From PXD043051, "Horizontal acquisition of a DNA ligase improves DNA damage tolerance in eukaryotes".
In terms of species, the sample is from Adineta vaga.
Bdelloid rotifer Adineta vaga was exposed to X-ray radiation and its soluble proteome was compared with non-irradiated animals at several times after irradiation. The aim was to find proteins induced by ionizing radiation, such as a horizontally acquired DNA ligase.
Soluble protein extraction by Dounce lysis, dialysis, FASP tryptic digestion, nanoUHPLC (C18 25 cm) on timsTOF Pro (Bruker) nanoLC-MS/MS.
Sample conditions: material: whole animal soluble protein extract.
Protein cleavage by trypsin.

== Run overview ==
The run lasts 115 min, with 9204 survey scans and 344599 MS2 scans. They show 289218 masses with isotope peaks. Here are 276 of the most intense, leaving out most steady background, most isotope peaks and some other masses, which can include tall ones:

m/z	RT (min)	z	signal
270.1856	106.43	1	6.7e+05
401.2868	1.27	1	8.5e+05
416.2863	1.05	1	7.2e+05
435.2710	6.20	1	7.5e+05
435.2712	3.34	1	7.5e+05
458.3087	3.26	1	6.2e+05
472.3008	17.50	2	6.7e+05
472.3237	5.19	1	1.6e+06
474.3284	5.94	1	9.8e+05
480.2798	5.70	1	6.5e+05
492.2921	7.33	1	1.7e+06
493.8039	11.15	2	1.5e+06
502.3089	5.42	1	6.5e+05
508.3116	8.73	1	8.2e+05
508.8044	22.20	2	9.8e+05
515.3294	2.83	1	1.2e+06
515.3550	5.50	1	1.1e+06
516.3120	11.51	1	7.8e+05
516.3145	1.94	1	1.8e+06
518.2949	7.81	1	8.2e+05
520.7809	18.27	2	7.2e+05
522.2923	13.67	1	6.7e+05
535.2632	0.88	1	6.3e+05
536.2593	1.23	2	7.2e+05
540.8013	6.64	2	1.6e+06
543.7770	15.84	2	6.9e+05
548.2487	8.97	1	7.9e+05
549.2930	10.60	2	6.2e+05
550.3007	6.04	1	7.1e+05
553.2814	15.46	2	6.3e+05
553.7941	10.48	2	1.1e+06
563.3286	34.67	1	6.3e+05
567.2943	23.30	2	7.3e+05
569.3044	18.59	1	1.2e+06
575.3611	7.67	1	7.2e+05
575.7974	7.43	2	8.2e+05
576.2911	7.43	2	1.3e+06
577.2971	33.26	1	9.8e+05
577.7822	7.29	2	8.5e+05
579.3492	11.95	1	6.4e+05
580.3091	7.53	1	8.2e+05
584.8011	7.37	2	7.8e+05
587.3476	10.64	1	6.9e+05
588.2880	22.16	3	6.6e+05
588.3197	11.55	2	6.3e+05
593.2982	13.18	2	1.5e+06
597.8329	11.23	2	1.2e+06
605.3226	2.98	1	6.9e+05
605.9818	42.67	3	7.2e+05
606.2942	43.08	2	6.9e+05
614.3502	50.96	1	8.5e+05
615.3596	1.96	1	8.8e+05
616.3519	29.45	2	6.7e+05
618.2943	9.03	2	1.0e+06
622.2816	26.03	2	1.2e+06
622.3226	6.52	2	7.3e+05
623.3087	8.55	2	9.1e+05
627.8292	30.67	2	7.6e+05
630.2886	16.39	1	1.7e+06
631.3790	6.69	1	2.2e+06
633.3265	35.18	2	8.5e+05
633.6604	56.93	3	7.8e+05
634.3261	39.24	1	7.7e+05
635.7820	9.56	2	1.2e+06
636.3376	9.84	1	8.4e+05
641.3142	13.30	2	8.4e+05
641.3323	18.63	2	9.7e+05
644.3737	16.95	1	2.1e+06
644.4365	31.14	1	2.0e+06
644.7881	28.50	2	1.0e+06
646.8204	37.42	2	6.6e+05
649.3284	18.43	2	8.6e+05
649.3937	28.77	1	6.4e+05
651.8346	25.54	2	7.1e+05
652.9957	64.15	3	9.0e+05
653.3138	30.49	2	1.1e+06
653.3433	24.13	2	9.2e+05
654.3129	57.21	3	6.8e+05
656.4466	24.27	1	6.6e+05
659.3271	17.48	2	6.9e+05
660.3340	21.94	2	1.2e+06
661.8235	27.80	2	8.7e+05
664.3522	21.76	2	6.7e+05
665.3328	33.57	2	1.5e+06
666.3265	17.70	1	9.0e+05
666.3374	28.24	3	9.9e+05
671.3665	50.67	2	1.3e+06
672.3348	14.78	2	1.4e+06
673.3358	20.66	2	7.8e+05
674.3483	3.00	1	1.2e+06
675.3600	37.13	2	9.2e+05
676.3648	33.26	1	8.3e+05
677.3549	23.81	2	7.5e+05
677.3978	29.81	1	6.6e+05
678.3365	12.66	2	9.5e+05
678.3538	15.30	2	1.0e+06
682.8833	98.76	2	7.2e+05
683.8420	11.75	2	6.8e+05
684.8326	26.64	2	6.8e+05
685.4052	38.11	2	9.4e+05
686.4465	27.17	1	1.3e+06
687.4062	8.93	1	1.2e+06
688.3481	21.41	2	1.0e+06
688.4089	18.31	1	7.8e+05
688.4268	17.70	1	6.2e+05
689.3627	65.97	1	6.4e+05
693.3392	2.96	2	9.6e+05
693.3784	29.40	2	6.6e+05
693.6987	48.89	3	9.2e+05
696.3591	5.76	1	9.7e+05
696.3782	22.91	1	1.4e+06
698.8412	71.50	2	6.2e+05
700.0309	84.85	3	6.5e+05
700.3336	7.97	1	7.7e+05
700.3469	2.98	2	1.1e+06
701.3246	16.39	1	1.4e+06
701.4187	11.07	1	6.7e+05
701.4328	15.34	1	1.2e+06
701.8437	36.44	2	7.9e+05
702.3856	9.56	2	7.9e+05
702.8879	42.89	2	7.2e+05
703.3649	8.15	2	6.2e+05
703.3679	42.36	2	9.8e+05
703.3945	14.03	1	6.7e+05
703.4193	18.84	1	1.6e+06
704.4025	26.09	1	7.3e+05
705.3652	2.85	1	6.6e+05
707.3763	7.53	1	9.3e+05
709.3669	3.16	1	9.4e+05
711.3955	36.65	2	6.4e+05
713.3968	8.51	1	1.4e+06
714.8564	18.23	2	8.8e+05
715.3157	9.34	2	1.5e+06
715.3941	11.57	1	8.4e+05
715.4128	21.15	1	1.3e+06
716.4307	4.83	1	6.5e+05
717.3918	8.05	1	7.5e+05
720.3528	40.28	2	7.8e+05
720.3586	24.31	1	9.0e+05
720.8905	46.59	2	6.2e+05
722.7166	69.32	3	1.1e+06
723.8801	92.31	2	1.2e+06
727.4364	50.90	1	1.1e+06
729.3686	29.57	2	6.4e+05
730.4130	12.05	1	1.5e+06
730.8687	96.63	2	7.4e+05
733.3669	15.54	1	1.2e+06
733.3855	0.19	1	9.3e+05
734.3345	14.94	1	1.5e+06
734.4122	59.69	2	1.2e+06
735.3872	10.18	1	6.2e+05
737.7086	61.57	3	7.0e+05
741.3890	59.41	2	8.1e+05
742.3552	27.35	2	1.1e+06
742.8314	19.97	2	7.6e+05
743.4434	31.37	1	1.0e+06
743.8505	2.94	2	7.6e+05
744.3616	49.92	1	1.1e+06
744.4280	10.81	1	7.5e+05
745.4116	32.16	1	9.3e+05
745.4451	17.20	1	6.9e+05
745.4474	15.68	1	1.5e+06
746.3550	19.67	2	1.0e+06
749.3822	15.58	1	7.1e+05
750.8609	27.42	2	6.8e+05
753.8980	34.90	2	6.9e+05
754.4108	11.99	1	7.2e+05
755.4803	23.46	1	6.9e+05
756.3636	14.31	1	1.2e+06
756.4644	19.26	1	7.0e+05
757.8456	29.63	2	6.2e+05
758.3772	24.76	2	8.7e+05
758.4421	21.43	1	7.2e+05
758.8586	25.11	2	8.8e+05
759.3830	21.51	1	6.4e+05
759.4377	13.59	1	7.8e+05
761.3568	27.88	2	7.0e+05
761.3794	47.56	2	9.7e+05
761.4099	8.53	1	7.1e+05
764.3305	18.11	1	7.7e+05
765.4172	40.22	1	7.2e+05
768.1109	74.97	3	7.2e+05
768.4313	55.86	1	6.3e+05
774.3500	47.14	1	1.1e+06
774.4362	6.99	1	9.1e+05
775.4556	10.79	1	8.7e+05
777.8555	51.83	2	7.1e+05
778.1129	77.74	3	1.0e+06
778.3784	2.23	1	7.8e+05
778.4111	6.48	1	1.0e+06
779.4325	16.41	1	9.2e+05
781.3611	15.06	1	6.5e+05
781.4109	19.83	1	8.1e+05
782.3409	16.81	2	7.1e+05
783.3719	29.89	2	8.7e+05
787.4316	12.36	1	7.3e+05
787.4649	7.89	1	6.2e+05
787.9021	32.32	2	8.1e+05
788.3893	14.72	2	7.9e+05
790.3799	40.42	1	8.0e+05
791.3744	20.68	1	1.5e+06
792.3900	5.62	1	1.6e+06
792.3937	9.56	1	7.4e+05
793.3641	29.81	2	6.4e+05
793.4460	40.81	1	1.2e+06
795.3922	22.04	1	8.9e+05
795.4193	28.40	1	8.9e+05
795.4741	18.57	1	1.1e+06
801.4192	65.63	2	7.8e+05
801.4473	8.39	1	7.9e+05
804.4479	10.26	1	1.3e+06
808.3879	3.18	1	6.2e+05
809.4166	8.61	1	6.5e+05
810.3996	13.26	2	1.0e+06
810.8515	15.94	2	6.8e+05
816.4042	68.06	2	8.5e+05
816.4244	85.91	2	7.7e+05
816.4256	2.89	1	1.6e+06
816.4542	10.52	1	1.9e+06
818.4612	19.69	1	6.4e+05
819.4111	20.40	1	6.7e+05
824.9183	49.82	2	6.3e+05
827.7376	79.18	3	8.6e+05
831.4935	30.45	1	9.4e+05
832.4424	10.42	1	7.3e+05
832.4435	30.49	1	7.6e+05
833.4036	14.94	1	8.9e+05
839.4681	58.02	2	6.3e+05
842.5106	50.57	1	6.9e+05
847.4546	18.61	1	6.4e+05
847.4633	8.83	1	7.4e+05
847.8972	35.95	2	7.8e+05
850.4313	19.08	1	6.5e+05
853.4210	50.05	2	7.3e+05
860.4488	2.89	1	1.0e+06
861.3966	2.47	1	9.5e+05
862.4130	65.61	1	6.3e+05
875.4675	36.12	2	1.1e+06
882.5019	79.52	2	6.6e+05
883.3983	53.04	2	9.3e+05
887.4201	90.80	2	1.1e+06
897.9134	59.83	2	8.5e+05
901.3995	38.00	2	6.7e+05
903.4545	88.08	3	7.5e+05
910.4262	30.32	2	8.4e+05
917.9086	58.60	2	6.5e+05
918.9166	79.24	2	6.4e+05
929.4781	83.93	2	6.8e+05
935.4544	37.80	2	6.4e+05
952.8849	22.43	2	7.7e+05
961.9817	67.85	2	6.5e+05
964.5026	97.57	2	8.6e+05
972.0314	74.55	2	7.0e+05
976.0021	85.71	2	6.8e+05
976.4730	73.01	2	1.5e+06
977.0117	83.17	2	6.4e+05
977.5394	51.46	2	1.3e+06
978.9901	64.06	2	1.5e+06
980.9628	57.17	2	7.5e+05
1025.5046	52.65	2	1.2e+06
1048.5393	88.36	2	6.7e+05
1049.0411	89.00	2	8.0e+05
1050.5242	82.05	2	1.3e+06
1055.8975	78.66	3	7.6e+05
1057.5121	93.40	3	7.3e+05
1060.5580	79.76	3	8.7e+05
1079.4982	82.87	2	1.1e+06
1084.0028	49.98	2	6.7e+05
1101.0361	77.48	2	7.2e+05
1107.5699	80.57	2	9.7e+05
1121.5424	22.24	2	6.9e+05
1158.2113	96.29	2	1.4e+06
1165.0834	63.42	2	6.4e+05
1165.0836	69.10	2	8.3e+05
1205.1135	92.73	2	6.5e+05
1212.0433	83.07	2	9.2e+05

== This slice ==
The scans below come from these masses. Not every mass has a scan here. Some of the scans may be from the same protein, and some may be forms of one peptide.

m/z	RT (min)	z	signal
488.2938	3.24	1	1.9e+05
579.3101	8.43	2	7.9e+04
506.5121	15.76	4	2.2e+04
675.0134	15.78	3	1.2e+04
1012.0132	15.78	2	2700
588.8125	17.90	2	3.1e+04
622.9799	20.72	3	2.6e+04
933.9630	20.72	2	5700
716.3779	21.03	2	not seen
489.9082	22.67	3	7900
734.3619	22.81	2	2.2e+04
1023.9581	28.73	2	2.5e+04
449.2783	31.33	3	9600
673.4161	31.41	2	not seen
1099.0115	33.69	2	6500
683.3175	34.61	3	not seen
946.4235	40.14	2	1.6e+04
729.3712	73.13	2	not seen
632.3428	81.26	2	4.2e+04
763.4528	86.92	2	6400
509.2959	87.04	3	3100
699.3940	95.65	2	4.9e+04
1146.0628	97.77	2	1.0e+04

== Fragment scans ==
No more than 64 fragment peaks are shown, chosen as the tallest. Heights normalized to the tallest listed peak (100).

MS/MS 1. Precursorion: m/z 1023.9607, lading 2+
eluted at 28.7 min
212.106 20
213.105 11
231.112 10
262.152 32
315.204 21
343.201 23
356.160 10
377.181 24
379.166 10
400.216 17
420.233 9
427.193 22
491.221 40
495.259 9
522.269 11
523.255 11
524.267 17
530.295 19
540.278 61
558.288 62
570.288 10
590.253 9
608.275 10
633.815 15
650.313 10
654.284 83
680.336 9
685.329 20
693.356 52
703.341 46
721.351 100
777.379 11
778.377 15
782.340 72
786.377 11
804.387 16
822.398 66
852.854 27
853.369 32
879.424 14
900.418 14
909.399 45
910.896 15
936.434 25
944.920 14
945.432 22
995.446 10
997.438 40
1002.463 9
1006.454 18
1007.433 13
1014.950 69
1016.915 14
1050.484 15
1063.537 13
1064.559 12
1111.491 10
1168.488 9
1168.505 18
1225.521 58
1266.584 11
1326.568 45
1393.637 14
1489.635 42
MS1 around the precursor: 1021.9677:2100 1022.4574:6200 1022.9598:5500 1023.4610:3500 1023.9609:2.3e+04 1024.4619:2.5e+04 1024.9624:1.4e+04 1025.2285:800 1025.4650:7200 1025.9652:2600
Potential peptides:
1) GTAIGSAYTGGNSQQYNDSR	secure, 99%
Peak annotations: {"b8": 721.351, "y5": 654.284, "y6": 782.340, "prec-H2O(2+)": 1014.950, "b9": 822.398, "b7": 558.288, "b7-H2O": 540.278, "y11": 1225.521, "a8": 693.356, "b8-H2O": 703.341, "y12": 1326.568, "y17(2+)": 909.399, "y13": 1489.635, "y4": 491.221, "y8": 997.438, "y2": 262.152, "y16(2+)": 852.854, "b11": 936.434, "y3": 377.181, "b4": 343.201, "a4": 315.204, "b3-H2O": 212.106, "a7": 530.295, "y10": 1168.505, "b5": 400.216, "b9-H2O": 804.387, "b12": 1050.484, "b10": 879.424, "b15": 1393.637, "y17-H2O(2+)": 900.418, "y18(2+)": 944.920, "y19(2+)": 995.446, "y9": 1111.491}

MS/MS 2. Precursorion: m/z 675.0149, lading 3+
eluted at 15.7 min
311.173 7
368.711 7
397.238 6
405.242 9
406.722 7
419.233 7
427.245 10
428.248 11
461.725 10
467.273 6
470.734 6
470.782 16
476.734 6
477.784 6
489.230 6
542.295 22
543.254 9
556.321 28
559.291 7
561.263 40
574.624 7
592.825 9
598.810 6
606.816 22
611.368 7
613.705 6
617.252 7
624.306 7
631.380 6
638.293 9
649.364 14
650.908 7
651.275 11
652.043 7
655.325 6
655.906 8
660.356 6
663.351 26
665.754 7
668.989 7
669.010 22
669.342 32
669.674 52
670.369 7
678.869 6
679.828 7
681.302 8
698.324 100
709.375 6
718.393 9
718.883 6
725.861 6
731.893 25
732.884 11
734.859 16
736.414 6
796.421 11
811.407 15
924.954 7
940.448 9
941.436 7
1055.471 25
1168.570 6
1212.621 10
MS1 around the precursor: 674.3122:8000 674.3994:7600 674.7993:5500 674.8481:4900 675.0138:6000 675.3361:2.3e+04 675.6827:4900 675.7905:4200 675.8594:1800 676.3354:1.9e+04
Potential peptides:
1) RAEAKPTTIDEIHEQER	secure, 99%
Peak annotations: {"y5": 698.324, "prec-NH3(3+) isotope": 669.674, "y4": 561.263, "prec-NH3(3+)": 669.342, "b5": 556.321, "b12(2+)": 663.351, "b13(2+)": 731.893, "y8": 1055.471, "b11(2+)": 606.816, "b10(2+)": 542.295, "prec-H2O(3+)": 669.010, "y6": 811.407, "b14(2+)": 796.421, "internal-KPTT": 428.248, "y7-H2O(2+)": 461.725, "b11": 1212.621, "y7": 940.448, "y4-H2O": 543.254, "y5-NH3": 681.302, "b8-H2O(2+)": 419.233, "b7-H2O(2+)": 368.711, "b16(2+)": 924.954, "b7-H2O": 736.414, "y7(2+)": 470.734, "y9": 1168.570}

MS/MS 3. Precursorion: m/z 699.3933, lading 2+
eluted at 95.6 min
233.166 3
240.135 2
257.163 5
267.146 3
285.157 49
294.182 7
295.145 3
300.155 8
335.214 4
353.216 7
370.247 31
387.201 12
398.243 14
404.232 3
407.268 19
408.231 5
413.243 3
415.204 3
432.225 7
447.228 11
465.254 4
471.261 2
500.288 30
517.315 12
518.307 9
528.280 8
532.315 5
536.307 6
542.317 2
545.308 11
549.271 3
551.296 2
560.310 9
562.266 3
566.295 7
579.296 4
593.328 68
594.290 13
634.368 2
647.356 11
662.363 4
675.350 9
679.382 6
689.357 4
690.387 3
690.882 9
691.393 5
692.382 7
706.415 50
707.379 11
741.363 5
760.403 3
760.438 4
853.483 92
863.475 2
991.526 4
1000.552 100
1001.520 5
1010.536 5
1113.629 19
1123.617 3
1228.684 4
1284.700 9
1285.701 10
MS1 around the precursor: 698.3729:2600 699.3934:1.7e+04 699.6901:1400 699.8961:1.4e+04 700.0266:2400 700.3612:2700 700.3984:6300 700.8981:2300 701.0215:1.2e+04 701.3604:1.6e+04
Potential peptides:
1) LGNIFFIGELFK	secure, 99%
Peak annotations: {"y8": 1000.552, "y7": 853.483, "y5": 593.328, "y6": 706.415, "b3": 285.157, "a4": 370.247, "y9": 1113.629, "y3": 407.268, "b4": 398.243, "a5": 517.315, "internal-FIGE": 447.228, "b5": 545.308, "y11 isotope": 1285.701, "prec-NH3(2+)": 690.882, "y11": 1284.700, "b6-NH3": 675.350, "y4-H2O": 518.307, "b5-NH3": 528.280, "internal-IGE": 300.155, "internal-GNIF": 432.225, "y2": 294.182, "b6": 692.382, "y4": 536.307, "internal-IFF": 408.231, "a3": 257.163, "internal-FFIG": 465.254, "b9": 991.526, "b3-H2O": 267.146, "internal-IGEL": 413.243, "prec-H2O(2+)": 690.387, "internal-FF": 295.145}

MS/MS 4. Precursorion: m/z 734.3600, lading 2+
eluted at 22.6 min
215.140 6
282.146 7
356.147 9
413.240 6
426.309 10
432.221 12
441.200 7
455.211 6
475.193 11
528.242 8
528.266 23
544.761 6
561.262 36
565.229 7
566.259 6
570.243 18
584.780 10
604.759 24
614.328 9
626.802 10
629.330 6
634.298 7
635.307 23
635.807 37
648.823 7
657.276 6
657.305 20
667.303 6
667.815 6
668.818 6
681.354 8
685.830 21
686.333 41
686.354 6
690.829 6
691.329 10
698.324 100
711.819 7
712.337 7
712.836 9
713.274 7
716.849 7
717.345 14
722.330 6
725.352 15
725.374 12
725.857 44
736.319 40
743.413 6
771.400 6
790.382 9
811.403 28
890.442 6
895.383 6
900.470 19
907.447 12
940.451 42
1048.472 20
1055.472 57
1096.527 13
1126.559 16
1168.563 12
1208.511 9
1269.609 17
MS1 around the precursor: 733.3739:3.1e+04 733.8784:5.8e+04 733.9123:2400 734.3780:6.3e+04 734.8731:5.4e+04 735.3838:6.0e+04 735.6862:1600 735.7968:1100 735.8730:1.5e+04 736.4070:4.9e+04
Relative to scan 2, the neutral mass is about 555.32 Da lighter. Recurring here: that scan's y4, y5, y6, y7, y8 and y9. Shifted by that mass: that scan's b11 to 657.305 (b6 here).
Potential peptides:
1) PTTIDEIHEQER	secure, 99%
Peak annotations: {"y5": 698.324, "y8": 1055.472, "y7": 940.451, "y4": 561.262, "y6": 811.403, "y10(2+)": 635.307, "b5": 528.266, "y11(2+)": 685.830, "b6": 657.305, "y10": 1269.609, "prec-H2O(2+)": 725.352, "b8": 907.447, "y3": 432.221, "y9": 1168.563, "y9(2+)": 584.780, "y10-NH3(2+)": 626.802, "y8(2+)": 528.242, "b3-H2O": 282.146, "b4": 413.240, "internal-TI": 215.140}

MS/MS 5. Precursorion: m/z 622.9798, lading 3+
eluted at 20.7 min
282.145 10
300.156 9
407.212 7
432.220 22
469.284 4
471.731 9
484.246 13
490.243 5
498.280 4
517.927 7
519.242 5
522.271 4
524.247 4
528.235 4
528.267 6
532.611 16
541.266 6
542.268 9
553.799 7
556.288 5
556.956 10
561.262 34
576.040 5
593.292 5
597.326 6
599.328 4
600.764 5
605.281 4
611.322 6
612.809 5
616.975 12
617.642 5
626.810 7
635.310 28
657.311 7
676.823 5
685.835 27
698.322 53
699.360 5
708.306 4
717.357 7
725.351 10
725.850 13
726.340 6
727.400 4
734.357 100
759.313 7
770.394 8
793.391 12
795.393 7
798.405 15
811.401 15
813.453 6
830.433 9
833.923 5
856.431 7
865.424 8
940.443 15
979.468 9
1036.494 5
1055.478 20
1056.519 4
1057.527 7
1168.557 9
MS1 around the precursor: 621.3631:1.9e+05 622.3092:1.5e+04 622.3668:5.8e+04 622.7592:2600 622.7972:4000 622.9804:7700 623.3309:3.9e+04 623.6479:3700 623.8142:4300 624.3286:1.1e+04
Relative to scan 2, this peptide measures about 156.11 Da lighter. Recurring here: scan 2's y4, y5, y6, y7, y8 and y9. Shifted by that mass: scan 2's b11 to 1056.519 (b10 here).
Potential peptides:
1) AEAKPTTIDEIHEQER	secure, 99%
Peak annotations: {"y12(2+)": 734.357, "y5": 698.322, "y4": 561.262, "y10(2+)": 635.310, "y11(2+)": 685.835, "y3": 432.220, "y8": 1055.478, "y7": 940.443, "y6": 811.401, "y13(2+)": 798.405, "y12-NH3(2+)": 725.850, "prec-H2O(3+)": 616.975, "y6-H2O": 793.391, "internal-PTT-H2O": 282.145, "y12-H2O(2+)": 725.351, "y9": 1168.557, "internal-PTT": 300.156, "internal-PTTIDE": 657.311, "internal-PTTID": 528.267, "y11-H2O(2+)": 676.823, "y14(3+)": 556.288, "b7": 699.360, "y14(2+)": 833.923, "y8-H2O(2+)": 519.242, "b10": 1056.519, "y8(2+)": 528.235}

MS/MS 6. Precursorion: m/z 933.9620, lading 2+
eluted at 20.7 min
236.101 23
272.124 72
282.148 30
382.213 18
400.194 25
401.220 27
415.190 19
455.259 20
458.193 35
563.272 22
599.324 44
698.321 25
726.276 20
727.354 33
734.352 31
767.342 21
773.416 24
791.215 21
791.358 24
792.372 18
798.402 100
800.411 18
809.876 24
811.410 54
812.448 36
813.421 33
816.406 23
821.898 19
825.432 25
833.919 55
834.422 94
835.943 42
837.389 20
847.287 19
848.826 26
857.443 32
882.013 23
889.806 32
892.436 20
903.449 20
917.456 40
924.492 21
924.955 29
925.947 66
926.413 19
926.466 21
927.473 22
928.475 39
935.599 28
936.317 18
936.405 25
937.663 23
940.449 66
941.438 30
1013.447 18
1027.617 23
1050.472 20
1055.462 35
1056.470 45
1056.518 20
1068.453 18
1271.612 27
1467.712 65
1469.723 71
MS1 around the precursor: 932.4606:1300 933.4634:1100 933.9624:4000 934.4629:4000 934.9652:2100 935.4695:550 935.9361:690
The same neutral mass as scan 5, in a different charge state and at about the same time. Shared peaks include that scan's b10, y5, y6, y7, y8, y12(2+), y13(2+) and y14(2+).
Potential peptides:
1) AEAKPTTIDEIHEQER	probable, 90%
Peak annotations: {"y13(2+)": 798.402, "y14(2+) isotope": 834.422, "b3": 272.124, "y7": 940.449, "y12": 1467.712, "y14(2+)": 833.919, "y6": 811.410, "y8 isotope": 1056.470, "b8": 812.448, "y8": 1055.462, "y12(2+)": 734.352, "prec-H2O(2+)": 924.955, "y5": 698.321, "b9": 927.473, "b10": 1056.518, "y3-NH3": 415.190, "b4-H2O": 382.213}

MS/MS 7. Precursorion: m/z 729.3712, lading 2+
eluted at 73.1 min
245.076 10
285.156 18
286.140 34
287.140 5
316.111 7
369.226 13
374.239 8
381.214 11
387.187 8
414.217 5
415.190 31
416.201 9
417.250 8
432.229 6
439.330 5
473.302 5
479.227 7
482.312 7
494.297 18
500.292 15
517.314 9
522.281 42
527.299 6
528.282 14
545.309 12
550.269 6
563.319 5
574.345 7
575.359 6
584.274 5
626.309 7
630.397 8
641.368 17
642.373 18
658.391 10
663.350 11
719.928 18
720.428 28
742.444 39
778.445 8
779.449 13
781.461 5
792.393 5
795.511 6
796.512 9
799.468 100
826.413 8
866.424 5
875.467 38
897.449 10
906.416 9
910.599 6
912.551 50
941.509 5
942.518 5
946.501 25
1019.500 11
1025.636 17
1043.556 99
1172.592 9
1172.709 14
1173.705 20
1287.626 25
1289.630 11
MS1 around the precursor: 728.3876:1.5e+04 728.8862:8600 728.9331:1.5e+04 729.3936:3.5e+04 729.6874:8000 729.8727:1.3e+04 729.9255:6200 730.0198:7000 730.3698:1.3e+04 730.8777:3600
Potential peptides:
1) AVDEPAFSFLYAK	secure, 99%
Peak annotations: {"y9": 1043.556, "y9(2+)": 522.281, "y7": 875.467, "b3": 286.140, "y11": 1287.626, "y8": 946.501, "y4": 494.297, "y5": 641.368, "y3": 381.214, "internal-PAFSFL": 663.350, "y10": 1172.592, "internal-PAFSF": 550.269}

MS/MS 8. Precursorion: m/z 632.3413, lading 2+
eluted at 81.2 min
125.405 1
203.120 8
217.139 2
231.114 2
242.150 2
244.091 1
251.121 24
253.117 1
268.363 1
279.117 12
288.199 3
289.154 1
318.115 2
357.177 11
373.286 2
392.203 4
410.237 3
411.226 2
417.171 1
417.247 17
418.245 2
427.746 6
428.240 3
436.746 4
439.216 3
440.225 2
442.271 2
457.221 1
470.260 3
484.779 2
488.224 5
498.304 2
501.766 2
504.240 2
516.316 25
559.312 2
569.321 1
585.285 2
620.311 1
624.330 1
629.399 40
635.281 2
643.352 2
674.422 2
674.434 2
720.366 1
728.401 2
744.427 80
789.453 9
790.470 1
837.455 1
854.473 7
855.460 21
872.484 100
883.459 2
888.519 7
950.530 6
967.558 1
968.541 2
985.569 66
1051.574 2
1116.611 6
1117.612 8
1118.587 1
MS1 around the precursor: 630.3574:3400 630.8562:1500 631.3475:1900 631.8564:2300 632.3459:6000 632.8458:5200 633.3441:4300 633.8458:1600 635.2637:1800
Potential peptides:
1) FMIQDLVELR	secure, 99%
Peak annotations: {"y7": 872.484, "y6": 744.427, "y8": 985.569, "y5": 629.399, "y4": 516.316, "a2": 251.121, "y7-NH3": 855.460, "y3": 417.247, "b2": 279.117, "internal-IQD": 357.177, "y9 isotope": 1117.612, "y7-H2O": 854.473, "y9": 1116.611, "b3": 392.203, "y7(2+)": 436.746, "internal-IQDL": 470.260, "y4-H2O": 498.304, "y8-NH3": 968.541, "y8-NH3(2+)": 484.779, "b5": 635.281, "internal-IQ": 242.150, "y8-H2O": 967.558, "internal-QD": 244.091}

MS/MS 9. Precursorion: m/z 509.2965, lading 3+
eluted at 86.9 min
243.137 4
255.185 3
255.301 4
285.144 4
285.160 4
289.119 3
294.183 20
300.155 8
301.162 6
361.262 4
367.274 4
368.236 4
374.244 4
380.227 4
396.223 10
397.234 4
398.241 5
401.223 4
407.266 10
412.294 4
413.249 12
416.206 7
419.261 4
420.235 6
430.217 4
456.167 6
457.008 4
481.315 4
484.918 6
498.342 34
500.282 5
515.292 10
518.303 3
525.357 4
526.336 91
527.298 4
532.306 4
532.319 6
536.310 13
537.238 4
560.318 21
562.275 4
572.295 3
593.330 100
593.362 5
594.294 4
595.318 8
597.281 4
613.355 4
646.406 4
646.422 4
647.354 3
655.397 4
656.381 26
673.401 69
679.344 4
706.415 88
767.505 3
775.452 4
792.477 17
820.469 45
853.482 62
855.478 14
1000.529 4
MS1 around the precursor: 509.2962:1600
Compared with scan 3, the neutral mass is about 128.10 Da heavier. Shared peaks include that scan's y2, y3, y4, y5, y6 and y7. Shifted by that mass: scan 3's b3 to 413.249 (b4 here), b4 to 526.336 (b5 here), b5 to 673.401 (b6 here), b6 to 820.469 (b7 here).
Potential peptides:
1) KLGNIFFIGELFK	secure, 99%
Peak annotations: {"y5": 593.330, "b5": 526.336, "y6": 706.415, "b6": 673.401, "y7": 853.482, "b7": 820.469, "a5": 498.342, "b6-NH3": 656.381, "b10(2+)": 560.318, "y2": 294.183, "a7": 792.477, "y4": 536.310, "b4": 413.249, "b4-NH3": 396.223, "y3": 407.266, "internal-IGE": 300.155, "internal-LGNI": 398.241, "b6-H2O": 655.397, "internal-EL": 243.137, "y4-H2O": 518.303}

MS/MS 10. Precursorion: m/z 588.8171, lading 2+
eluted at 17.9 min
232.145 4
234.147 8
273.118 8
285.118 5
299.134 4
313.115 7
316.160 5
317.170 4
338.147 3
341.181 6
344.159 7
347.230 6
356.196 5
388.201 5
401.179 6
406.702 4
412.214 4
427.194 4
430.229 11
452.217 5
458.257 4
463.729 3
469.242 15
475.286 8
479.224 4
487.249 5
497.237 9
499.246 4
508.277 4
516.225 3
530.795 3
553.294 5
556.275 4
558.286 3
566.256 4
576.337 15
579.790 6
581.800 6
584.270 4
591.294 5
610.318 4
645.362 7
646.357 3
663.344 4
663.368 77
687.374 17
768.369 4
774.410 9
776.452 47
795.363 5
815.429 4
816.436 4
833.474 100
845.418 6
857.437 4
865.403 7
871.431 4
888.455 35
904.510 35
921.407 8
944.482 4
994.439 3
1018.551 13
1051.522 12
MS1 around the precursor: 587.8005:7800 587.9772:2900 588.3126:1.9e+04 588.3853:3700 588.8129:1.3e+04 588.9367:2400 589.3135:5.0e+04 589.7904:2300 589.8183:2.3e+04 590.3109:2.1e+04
Potential peptides:
1) ASNAGLSTQISK	secure, 99%
Peak annotations: {"y8": 833.474, "y6": 663.368, "y7": 776.452, "y9": 904.510, "y5": 576.337, "y10": 1018.551, "internal-LSTQ": 430.229, "b6-NH3": 497.237, "b3": 273.118, "y2": 234.147, "y4": 475.286, "b4": 344.159, "y6-H2O": 645.362, "y3": 347.230, "b5": 401.179, "a4": 316.160, "y11(2+)": 553.294, "internal-NAGL": 356.196, "b7-NH3": 584.270, "y4-NH3": 458.257}

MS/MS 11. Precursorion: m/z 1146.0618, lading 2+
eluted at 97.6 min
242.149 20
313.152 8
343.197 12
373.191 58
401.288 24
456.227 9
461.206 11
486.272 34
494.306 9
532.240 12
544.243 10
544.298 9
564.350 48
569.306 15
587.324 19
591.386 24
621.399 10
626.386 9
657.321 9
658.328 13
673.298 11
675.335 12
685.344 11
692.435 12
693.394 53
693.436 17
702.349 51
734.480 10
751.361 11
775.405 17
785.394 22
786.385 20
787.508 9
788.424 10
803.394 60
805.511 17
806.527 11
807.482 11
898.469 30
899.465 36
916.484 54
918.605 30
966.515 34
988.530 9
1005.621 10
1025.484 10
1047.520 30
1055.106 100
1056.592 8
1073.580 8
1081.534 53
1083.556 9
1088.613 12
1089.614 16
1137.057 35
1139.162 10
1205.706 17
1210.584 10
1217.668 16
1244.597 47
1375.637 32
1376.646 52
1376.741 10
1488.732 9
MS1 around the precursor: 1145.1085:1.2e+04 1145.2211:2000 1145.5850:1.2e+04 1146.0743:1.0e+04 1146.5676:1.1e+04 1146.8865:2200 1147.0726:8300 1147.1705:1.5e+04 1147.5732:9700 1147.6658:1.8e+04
Potential peptides:
1) LQMLTDTIMYDC(+57.02)IEYLLR	secure, 99%
Peak annotations: {"b7": 803.394, "b3": 373.191, "b8": 916.484, "y8": 1081.534, "y5": 693.394, "y10 isotope": 1376.646, "b6": 702.349, "y4": 564.350, "y9": 1244.597, "b8-NH3": 899.465, "prec-H2O(2+)": 1137.057, "b4": 486.272, "y7": 966.515, "y10": 1375.637, "b8-H2O": 898.469, "b9": 1047.520, "y3": 401.288, "b7-H2O": 785.394, "b2": 242.149, "b5": 587.324, "a7": 775.405, "b5-H2O": 569.306, "internal-MLTD": 461.206, "y16(2+)": 1025.484, "b10": 1210.584, "y11": 1488.732}

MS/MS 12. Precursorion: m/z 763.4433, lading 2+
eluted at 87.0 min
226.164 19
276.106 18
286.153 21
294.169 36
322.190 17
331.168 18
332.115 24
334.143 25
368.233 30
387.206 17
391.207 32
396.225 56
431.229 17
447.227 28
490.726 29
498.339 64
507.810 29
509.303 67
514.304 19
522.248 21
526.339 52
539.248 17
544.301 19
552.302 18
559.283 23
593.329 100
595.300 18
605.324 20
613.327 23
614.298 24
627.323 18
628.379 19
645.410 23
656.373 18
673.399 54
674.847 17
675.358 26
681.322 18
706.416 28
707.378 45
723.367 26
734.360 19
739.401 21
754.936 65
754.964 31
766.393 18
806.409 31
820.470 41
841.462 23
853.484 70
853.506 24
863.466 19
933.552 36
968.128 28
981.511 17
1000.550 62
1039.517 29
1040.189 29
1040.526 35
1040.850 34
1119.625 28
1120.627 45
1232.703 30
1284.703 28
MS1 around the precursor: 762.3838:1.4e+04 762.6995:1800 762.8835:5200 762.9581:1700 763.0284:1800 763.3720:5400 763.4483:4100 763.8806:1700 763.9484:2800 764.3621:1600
The same neutral mass as scan 9, at another charge and at about the same time. Shared peaks include that scan's b5, b6, b7, y5, y6 and y7.
Potential peptides:
1) KLGNIFFIGELFK	secure, 99%
Peak annotations: {"y5": 593.329, "y7": 853.484, "b5-NH3": 509.303, "prec-NH3(2+)": 754.936, "a5": 498.339, "y8": 1000.550, "b4-NH3": 396.225, "b6": 673.399, "b5": 526.339, "b7": 820.470, "b8": 933.552, "b11": 1232.703, "y6": 706.416, "b10": 1119.625, "internal-FIGE": 447.227, "y11": 1284.703, "a6": 645.410, "b6-NH3": 656.373}

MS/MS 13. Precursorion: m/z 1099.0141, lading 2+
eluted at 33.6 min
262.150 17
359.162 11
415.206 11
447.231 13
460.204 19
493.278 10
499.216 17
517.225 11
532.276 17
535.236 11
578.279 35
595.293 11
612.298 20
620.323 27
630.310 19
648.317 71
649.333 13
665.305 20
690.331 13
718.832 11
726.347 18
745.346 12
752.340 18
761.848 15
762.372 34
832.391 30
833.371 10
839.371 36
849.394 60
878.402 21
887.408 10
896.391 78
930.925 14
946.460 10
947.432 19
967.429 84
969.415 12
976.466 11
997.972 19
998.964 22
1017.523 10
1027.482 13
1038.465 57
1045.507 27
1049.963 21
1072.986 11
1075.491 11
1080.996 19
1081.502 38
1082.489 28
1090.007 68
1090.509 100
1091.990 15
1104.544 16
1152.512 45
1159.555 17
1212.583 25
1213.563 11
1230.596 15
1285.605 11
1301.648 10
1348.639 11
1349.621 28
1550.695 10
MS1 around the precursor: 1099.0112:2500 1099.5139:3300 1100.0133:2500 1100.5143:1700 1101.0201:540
Potential peptides:
1) TTTGSGIN(+0.98)SPVNVAGSSSMANSR isolated at M+1	favoured, 80%
2) TTTGSGINSPVN(+0.98)VAGSSSMANSR isolated at M+1	outside chance, 5%
Peak annotations (first sequence): {"prec-NH3(2+) isotope": 1090.509, "y10": 967.429, "y9": 896.391, "prec-NH3(2+)": 1090.007, "y8": 839.371, "y5": 578.279, "b13-NH3": 1212.583, "y6": 665.305, "y7": 752.340, "y2": 262.150, "y4": 447.231}

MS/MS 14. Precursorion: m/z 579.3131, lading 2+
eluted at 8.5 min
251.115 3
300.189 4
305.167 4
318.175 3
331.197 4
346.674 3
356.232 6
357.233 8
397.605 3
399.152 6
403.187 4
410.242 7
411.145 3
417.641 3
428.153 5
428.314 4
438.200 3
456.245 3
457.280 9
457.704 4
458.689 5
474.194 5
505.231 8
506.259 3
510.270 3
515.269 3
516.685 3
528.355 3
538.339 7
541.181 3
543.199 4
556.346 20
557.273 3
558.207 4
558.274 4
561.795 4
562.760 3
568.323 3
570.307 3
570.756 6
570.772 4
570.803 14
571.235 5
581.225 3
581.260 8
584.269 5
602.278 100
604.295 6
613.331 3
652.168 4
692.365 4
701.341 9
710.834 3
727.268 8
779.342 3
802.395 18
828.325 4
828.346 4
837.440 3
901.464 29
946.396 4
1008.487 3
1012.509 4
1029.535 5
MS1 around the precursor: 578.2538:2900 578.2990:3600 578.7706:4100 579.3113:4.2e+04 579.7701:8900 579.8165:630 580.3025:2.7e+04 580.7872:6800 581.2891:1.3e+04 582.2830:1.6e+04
Potential peptides:
1) KQVTVPGEDGK	secure, 99%
Peak annotations: {"y6": 602.278, "y9": 901.464, "b5": 556.346, "y8": 802.395, "prec-NH3(2+)": 570.803, "b4": 457.280, "y7": 701.341, "y5": 505.231, "b5-H2O": 538.339, "internal-PGED": 399.152, "b3": 356.232, "y6-H2O": 584.269, "y10": 1029.535, "y10-NH3": 1012.509, "y10(2+)": 515.269, "prec-H2O(2+)": 570.307, "a5": 528.355, "b10(2+)": 506.259}

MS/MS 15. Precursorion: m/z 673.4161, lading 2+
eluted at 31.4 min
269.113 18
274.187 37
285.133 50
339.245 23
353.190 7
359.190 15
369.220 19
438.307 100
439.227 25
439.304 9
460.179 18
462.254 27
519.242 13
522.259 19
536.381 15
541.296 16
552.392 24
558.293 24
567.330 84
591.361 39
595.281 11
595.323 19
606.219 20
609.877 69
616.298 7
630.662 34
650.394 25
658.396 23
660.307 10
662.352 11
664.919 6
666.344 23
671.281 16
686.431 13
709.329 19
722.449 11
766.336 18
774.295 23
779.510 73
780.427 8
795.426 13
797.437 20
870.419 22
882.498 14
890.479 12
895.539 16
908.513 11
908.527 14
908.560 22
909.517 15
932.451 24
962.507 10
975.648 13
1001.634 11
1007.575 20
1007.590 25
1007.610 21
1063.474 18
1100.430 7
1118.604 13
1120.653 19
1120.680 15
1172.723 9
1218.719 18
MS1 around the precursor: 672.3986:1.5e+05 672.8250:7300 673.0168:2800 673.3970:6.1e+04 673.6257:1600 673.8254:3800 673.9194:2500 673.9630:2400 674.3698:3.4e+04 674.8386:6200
Potential peptides: no reliable match

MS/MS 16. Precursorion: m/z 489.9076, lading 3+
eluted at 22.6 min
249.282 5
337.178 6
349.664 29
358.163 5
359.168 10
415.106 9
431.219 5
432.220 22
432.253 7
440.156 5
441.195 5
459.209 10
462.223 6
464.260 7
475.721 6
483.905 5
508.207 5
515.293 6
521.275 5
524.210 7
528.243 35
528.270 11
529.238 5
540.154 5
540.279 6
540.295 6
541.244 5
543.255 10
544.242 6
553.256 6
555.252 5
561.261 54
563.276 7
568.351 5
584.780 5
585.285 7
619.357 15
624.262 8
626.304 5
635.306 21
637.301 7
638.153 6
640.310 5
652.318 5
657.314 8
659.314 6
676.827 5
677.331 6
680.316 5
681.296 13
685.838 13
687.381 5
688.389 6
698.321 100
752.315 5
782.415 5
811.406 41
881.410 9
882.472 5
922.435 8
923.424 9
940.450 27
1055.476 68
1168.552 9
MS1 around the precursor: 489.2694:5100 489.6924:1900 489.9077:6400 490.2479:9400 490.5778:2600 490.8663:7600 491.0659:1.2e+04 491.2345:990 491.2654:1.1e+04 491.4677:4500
Same neutral mass as scan 4, at another charge and at about the same time. Recurring here: that scan's y6, y7, y8, y8(2+), y9, y9(2+), y10(2+) and y11(2+).
Potential peptides:
1) PTTIDEIHEQER	secure, 99%
Peak annotations: {"y5": 698.321, "y8": 1055.476, "y4": 561.261, "y6": 811.406, "y8(2+)": 528.243, "y5(2+)": 349.664, "y7": 940.450, "y3": 432.220, "y10(2+)": 635.306, "y11(2+)": 685.838, "y5-NH3": 681.296, "b5": 528.270, "y4-H2O": 543.255, "internal-TIDE": 459.209, "y9": 1168.552, "y7-NH3": 923.424, "y7-H2O": 922.435, "b6": 657.314, "y9(2+) isotope": 585.285, "internal-HEQE": 524.210, "y11-H2O(2+) isotope": 677.331, "y4-NH3": 544.242, "y11-H2O(2+)": 676.827, "y5-H2O": 680.316, "y9(2+)": 584.780, "prec-H2O(3+)": 483.905, "y10-H2O(2+)": 626.304, "internal-IDE": 358.163}

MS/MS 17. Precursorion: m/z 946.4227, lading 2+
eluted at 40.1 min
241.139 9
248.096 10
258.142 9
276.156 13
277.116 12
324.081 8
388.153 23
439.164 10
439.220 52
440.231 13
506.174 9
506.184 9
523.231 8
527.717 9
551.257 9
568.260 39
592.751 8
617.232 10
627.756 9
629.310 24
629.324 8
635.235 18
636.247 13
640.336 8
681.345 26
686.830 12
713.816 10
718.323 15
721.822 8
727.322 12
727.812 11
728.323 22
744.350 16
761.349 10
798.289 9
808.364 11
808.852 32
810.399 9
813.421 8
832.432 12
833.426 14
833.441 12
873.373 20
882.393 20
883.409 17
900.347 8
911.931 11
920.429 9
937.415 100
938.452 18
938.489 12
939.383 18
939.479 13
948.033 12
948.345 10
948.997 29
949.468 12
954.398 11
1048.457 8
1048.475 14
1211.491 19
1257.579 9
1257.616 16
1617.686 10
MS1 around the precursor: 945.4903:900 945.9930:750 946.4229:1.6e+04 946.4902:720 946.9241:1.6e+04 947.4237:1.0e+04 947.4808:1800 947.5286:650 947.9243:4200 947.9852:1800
Potential peptides:
1) EFENDYRQEIEYEK	secure, 99%
Peak annotations: {"prec-H2O(2+)": 937.415, "y3": 439.220, "y4": 568.260, "b12(2+)": 808.852, "y5": 681.345, "y9(2+)": 629.310, "b3-H2O": 388.153, "b13(2+)": 873.373, "b9": 1211.491, "b5": 635.235, "y7": 938.452, "y9": 1257.616, "b11-H2O(2+)": 718.323, "y2": 276.156, "b2": 277.116, "b11(2+)": 727.322, "y10(2+)": 686.830, "b7": 954.398, "y12(2+)": 808.364, "b5-H2O": 617.232, "y2-H2O": 258.142, "b6": 798.289, "y7-H2O": 920.429, "y6": 810.399}

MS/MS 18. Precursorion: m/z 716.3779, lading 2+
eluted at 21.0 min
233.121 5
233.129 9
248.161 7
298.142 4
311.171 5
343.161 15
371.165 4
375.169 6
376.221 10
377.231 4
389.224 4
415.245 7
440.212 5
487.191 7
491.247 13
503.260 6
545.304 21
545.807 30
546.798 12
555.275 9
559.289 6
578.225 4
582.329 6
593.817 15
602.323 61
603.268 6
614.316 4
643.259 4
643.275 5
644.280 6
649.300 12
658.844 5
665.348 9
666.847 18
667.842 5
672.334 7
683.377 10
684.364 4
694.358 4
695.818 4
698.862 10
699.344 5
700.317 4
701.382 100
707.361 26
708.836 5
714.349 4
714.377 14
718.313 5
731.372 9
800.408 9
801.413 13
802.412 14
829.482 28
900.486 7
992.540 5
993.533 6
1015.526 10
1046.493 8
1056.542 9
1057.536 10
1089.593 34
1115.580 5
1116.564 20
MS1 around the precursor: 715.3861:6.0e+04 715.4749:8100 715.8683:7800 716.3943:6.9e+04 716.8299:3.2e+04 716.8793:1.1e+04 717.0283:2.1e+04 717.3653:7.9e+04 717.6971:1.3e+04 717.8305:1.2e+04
Potential peptides: no confident match

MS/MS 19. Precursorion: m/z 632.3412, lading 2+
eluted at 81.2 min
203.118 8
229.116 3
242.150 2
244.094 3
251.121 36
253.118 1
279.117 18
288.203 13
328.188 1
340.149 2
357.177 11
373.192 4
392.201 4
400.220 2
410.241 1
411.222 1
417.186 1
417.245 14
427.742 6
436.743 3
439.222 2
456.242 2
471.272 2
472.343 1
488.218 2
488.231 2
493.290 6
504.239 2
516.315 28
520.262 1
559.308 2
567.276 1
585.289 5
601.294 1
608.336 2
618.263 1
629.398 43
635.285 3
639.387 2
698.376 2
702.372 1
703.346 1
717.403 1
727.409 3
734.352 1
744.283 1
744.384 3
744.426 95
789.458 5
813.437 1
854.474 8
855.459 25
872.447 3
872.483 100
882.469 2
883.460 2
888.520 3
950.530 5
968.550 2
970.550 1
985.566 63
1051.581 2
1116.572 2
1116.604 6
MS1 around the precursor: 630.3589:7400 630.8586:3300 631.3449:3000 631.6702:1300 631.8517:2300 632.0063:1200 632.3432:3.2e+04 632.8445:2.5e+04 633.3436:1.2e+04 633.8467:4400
The same precursor as scan 8 and at about the same time. The peaks in common include that scan's y3, y4, y5, y6, y7, y7(2+), y8 and y9.
Potential peptides:
1) FMIQDLVELR	secure, 99%
Peak annotations: {"y7": 872.483, "y6": 744.426, "y8": 985.566, "y5": 629.398, "a2": 251.121, "y4": 516.315, "y7-NH3": 855.459, "b2": 279.117, "y3": 417.245, "y2": 288.203, "internal-IQD": 357.177, "y7-H2O": 854.474, "y7-H2O(2+)": 427.742, "y8(2+)": 493.290, "y9": 1116.604, "b3": 392.201, "internal-MIQ": 373.192, "b5": 635.285, "internal-DL": 229.116, "y7(2+)": 436.743, "internal-QD": 244.094, "internal-QDLV": 456.242, "internal-IQ": 242.150, "y8-NH3": 968.550, "internal-MIQD": 488.218, "y3-NH3": 400.220, "b4": 520.262, "b5-NH3": 618.263, "internal-DLV": 328.188}

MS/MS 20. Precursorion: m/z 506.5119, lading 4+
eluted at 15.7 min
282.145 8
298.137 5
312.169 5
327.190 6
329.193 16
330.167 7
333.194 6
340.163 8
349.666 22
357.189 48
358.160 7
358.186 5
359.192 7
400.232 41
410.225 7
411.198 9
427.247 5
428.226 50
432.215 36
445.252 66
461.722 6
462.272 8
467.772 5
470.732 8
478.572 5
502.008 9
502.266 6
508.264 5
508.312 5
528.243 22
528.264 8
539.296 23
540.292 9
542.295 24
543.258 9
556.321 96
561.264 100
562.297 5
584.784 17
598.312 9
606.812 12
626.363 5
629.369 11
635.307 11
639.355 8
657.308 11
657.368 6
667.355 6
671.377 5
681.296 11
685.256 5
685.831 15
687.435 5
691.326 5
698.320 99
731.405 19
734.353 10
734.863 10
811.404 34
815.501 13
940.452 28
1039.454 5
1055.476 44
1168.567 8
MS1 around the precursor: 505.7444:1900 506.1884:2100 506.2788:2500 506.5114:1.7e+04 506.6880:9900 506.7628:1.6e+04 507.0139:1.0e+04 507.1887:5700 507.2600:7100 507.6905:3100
The same neutral mass as scan 2, at another charge and at about the same time. Recurring here: scan 2's b11(2+), y4, y5, y6, y7, y7(2+), y8 and y9.
Potential peptides:
1) RAEAKPTTIDEIHEQER	secure, 99%
Peak annotations: {"y4": 561.264, "y5": 698.320, "b5": 556.321, "b4": 428.226, "b3": 357.189, "y8": 1055.476, "a4": 400.232, "y3": 432.215, "y6": 811.404, "y7": 940.452, "b10(2+)": 542.295, "b5-NH3": 539.296, "y5(2+)": 349.666, "y8(2+)": 528.243, "y9(2+)": 584.784, "a3": 329.193, "y11(2+)": 685.831, "b11(2+)": 606.812, "internal-PTTIDE": 657.308, "y10(2+)": 635.307, "y5-NH3": 681.296, "y12(2+)": 734.353, "b4-NH3": 411.198, "b11-NH3(2+)": 598.312, "prec-H2O(4+)": 502.008, "y4-H2O": 543.258, "internal-PTTID": 528.264, "y9": 1168.567, "y7(2+)": 470.732, "b3-NH3": 340.163, "internal-TID": 330.167, "internal-IDE": 358.160, "y7-H2O(2+)": 461.722, "b6(2+)": 327.190}

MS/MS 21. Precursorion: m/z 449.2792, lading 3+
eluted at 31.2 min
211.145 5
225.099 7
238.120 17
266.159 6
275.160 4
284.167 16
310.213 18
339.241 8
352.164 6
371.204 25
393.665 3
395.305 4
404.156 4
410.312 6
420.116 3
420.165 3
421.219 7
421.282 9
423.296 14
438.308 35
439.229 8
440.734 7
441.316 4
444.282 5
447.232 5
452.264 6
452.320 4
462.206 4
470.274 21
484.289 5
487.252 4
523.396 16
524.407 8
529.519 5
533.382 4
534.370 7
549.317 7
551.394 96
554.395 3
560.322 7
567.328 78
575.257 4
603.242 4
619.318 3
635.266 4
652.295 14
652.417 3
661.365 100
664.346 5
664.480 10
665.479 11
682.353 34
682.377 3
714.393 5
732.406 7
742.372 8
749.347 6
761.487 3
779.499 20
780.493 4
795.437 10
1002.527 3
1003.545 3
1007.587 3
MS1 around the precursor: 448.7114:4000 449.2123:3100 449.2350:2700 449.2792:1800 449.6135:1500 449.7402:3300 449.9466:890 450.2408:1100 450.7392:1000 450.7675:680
Potential peptides: no confident match

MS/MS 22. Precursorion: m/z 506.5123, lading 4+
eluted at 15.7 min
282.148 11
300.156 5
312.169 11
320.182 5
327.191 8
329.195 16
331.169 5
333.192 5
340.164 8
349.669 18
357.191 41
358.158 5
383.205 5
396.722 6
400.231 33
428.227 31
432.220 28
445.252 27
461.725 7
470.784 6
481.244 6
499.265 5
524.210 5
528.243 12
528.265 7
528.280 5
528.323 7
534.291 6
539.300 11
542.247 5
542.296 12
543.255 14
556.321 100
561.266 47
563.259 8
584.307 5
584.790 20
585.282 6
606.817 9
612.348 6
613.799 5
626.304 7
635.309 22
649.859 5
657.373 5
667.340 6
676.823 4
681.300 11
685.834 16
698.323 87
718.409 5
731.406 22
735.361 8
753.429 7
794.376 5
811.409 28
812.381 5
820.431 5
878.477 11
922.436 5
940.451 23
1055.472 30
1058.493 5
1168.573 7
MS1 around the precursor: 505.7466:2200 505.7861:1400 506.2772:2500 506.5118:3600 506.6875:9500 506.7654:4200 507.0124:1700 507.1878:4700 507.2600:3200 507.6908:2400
The same precursor as scan 20 and at about the same time. Recurring here: scan 20's y6, y7, y8, y8(2+), y9, y9(2+), y10(2+) and y11(2+).
Potential peptides:
1) RAEAKPTTIDEIHEQER	secure, 99%
Peak annotations: {"b5": 556.321, "y5": 698.323, "y4": 561.266, "b3": 357.191, "a4": 400.231, "b4": 428.227, "y8": 1055.472, "y6": 811.409, "y3": 432.220, "y7": 940.451, "y10(2+)": 635.309, "y9(2+)": 584.790, "y5(2+)": 349.669, "y11(2+)": 685.834, "a3": 329.195, "y4-H2O": 543.255, "b10(2+)": 542.296, "y8(2+)": 528.243, "y5-NH3": 681.300, "internal-PTT-H2O": 282.148, "b5-NH3": 539.300, "b11(2+)": 606.817, "b6(2+)": 327.191, "b3-NH3": 340.164, "y10-H2O(2+)": 626.304, "y9": 1168.573, "a5": 528.323, "internal-PTTID": 528.265, "y7-H2O(2+)": 461.725, "y7-H2O": 922.436, "internal-HEQE": 524.210, "y6-NH3": 794.376, "internal-PTT": 300.156, "y11-H2O(2+)": 676.823}

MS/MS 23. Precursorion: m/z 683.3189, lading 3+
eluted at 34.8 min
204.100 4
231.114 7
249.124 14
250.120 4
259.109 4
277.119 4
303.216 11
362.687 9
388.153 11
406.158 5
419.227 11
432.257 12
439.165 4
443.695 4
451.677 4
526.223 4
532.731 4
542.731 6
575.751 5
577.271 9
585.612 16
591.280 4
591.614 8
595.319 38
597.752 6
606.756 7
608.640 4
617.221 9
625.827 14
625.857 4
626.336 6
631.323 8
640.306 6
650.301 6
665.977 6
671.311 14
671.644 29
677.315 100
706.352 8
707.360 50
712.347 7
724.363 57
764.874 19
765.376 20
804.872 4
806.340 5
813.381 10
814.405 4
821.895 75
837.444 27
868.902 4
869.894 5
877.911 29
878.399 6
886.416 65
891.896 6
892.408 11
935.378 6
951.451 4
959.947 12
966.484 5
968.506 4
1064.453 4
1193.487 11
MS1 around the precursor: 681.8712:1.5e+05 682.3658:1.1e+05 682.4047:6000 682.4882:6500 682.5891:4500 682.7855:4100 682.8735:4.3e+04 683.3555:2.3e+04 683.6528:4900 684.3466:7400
Against scan 17, the neutral mass is about 156.10 Da heavier. The peaks in common include that scan's b2. Moved by the same mass: that scan's y2 to 432.257 (y3 here), y3 to 595.319 (y4 here), y4 to 724.363 (y5 here), y5 to 837.444 (y6 here), y6 to 966.484 (y7 here).
Potential peptides:
1) EFENDYRQEIEYEKR	secure, 99%
Peak annotations: {"prec-H2O(3+)": 677.315, "y12(2+)": 821.895, "y13(2+)": 886.416, "y5": 724.363, "y10(2+)": 707.360, "y4": 595.319, "y13-NH3(2+)": 877.911, "y6": 837.444, "y11(2+) isotope": 765.376, "y11(2+)": 764.874, "a2": 249.124, "y9(2+)": 625.827, "y14(2+)": 959.947, "y3": 432.257, "b9-H2O": 1193.487, "y2": 303.216, "b3-H2O": 388.153, "y6(2+)": 419.227, "y12-NH3(2+)": 813.381, "y5(2+)": 362.687, "b5-H2O": 617.221, "internal-YRQE": 577.271, "y5-H2O": 706.352, "y14(3+)": 640.306, "b3": 406.158, "y7": 966.484, "b2-H2O": 259.109, "b8-H2O(2+)": 532.731, "y14-NH3(2+)": 951.451, "b8-H2O": 1064.453, "b2": 277.119, "y13(3+)": 591.280}

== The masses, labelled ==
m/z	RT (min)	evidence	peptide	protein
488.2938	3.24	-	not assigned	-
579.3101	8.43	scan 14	KQVTVPGEDGK	Eukaryotic translation initiation factor 4 gamma 3 (A0A813ZNR4)
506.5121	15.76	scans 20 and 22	RAEAKPTTIDEIHEQER	Eukaryotic translation initiation factor 4 gamma 3 (A0A813ZNR4)
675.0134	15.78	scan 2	RAEAKPTTIDEIHEQER	Eukaryotic translation initiation factor 4 gamma 3 (A0A813ZNR4)
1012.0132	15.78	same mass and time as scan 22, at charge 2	RAEAKPTTIDEIHEQER	Eukaryotic translation initiation factor 4 gamma 3 (A0A813ZNR4)
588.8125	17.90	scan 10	ASNAGLSTQISK	Eukaryotic translation initiation factor 4 gamma 3 (A0A813ZNR4)
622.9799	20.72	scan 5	AEAKPTTIDEIHEQER	Eukaryotic translation initiation factor 4 gamma 3 (A0A813ZNR4)
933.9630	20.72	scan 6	AEAKPTTIDEIHEQER	Eukaryotic translation initiation factor 4 gamma 3 (A0A813ZNR4)
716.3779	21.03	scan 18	not assigned	-
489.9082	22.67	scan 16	PTTIDEIHEQER	Eukaryotic translation initiation factor 4 gamma 3 (A0A813ZNR4)
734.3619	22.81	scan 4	PTTIDEIHEQER	Eukaryotic translation initiation factor 4 gamma 3 (A0A813ZNR4)
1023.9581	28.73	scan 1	GTAIGSAYTGGNSQQYNDSR	Eukaryotic translation initiation factor 4 gamma 3 (A0A813ZNR4)
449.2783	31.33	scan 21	not assigned	-
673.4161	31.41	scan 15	not assigned	-
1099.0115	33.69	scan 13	TTTGSGIN(+0.98)SPVNVAGSSSMANSR isolated at M+1 (uncertain)	Eukaryotic translation initiation factor 4 gamma 3 (A0A813ZNR4)
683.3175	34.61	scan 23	EFENDYRQEIEYEKR	Eukaryotic translation initiation factor 4 gamma 3 (A0A813ZNR4)
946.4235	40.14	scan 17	EFENDYRQEIEYEK	Eukaryotic translation initiation factor 4 gamma 3 (A0A813ZNR4)
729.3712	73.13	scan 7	AVDEPAFSFLYAK	Eukaryotic translation initiation factor 4 gamma 3 (A0A813ZNR4)
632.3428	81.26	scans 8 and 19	FMIQDLVELR	Eukaryotic translation initiation factor 4 gamma 3 (A0A813ZNR4)
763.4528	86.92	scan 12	KLGNIFFIGELFK	Eukaryotic translation initiation factor 4 gamma 3 (A0A813ZNR4)
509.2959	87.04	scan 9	KLGNIFFIGELFK	Eukaryotic translation initiation factor 4 gamma 3 (A0A813ZNR4)
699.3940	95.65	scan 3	LGNIFFIGELFK	Eukaryotic translation initiation factor 4 gamma 3 (A0A813ZNR4)
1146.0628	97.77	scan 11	LQMLTDTIMYDC(+57.02)IEYLLR	Eukaryotic translation initiation factor 4 gamma 3 (A0A813ZNR4)

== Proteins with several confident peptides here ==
- Scans 1, 2, 3, 4, 5, 6, 7, 8, 9, 10, 11, 12, 13, 14, 16, 17, 19, 20, 22 and 23: 14 peptides of Eukaryotic translation initiation factor 4 gamma 3 (XAT740_LOCUS8126, A0A813ZNR4, Adineta ricciae). These scans cover residues 655-667, 675-685, 702-716, 747-777, 835-844, 852-868, 891-910, 1035-1057 and 1081-1092 of its 1485 residues.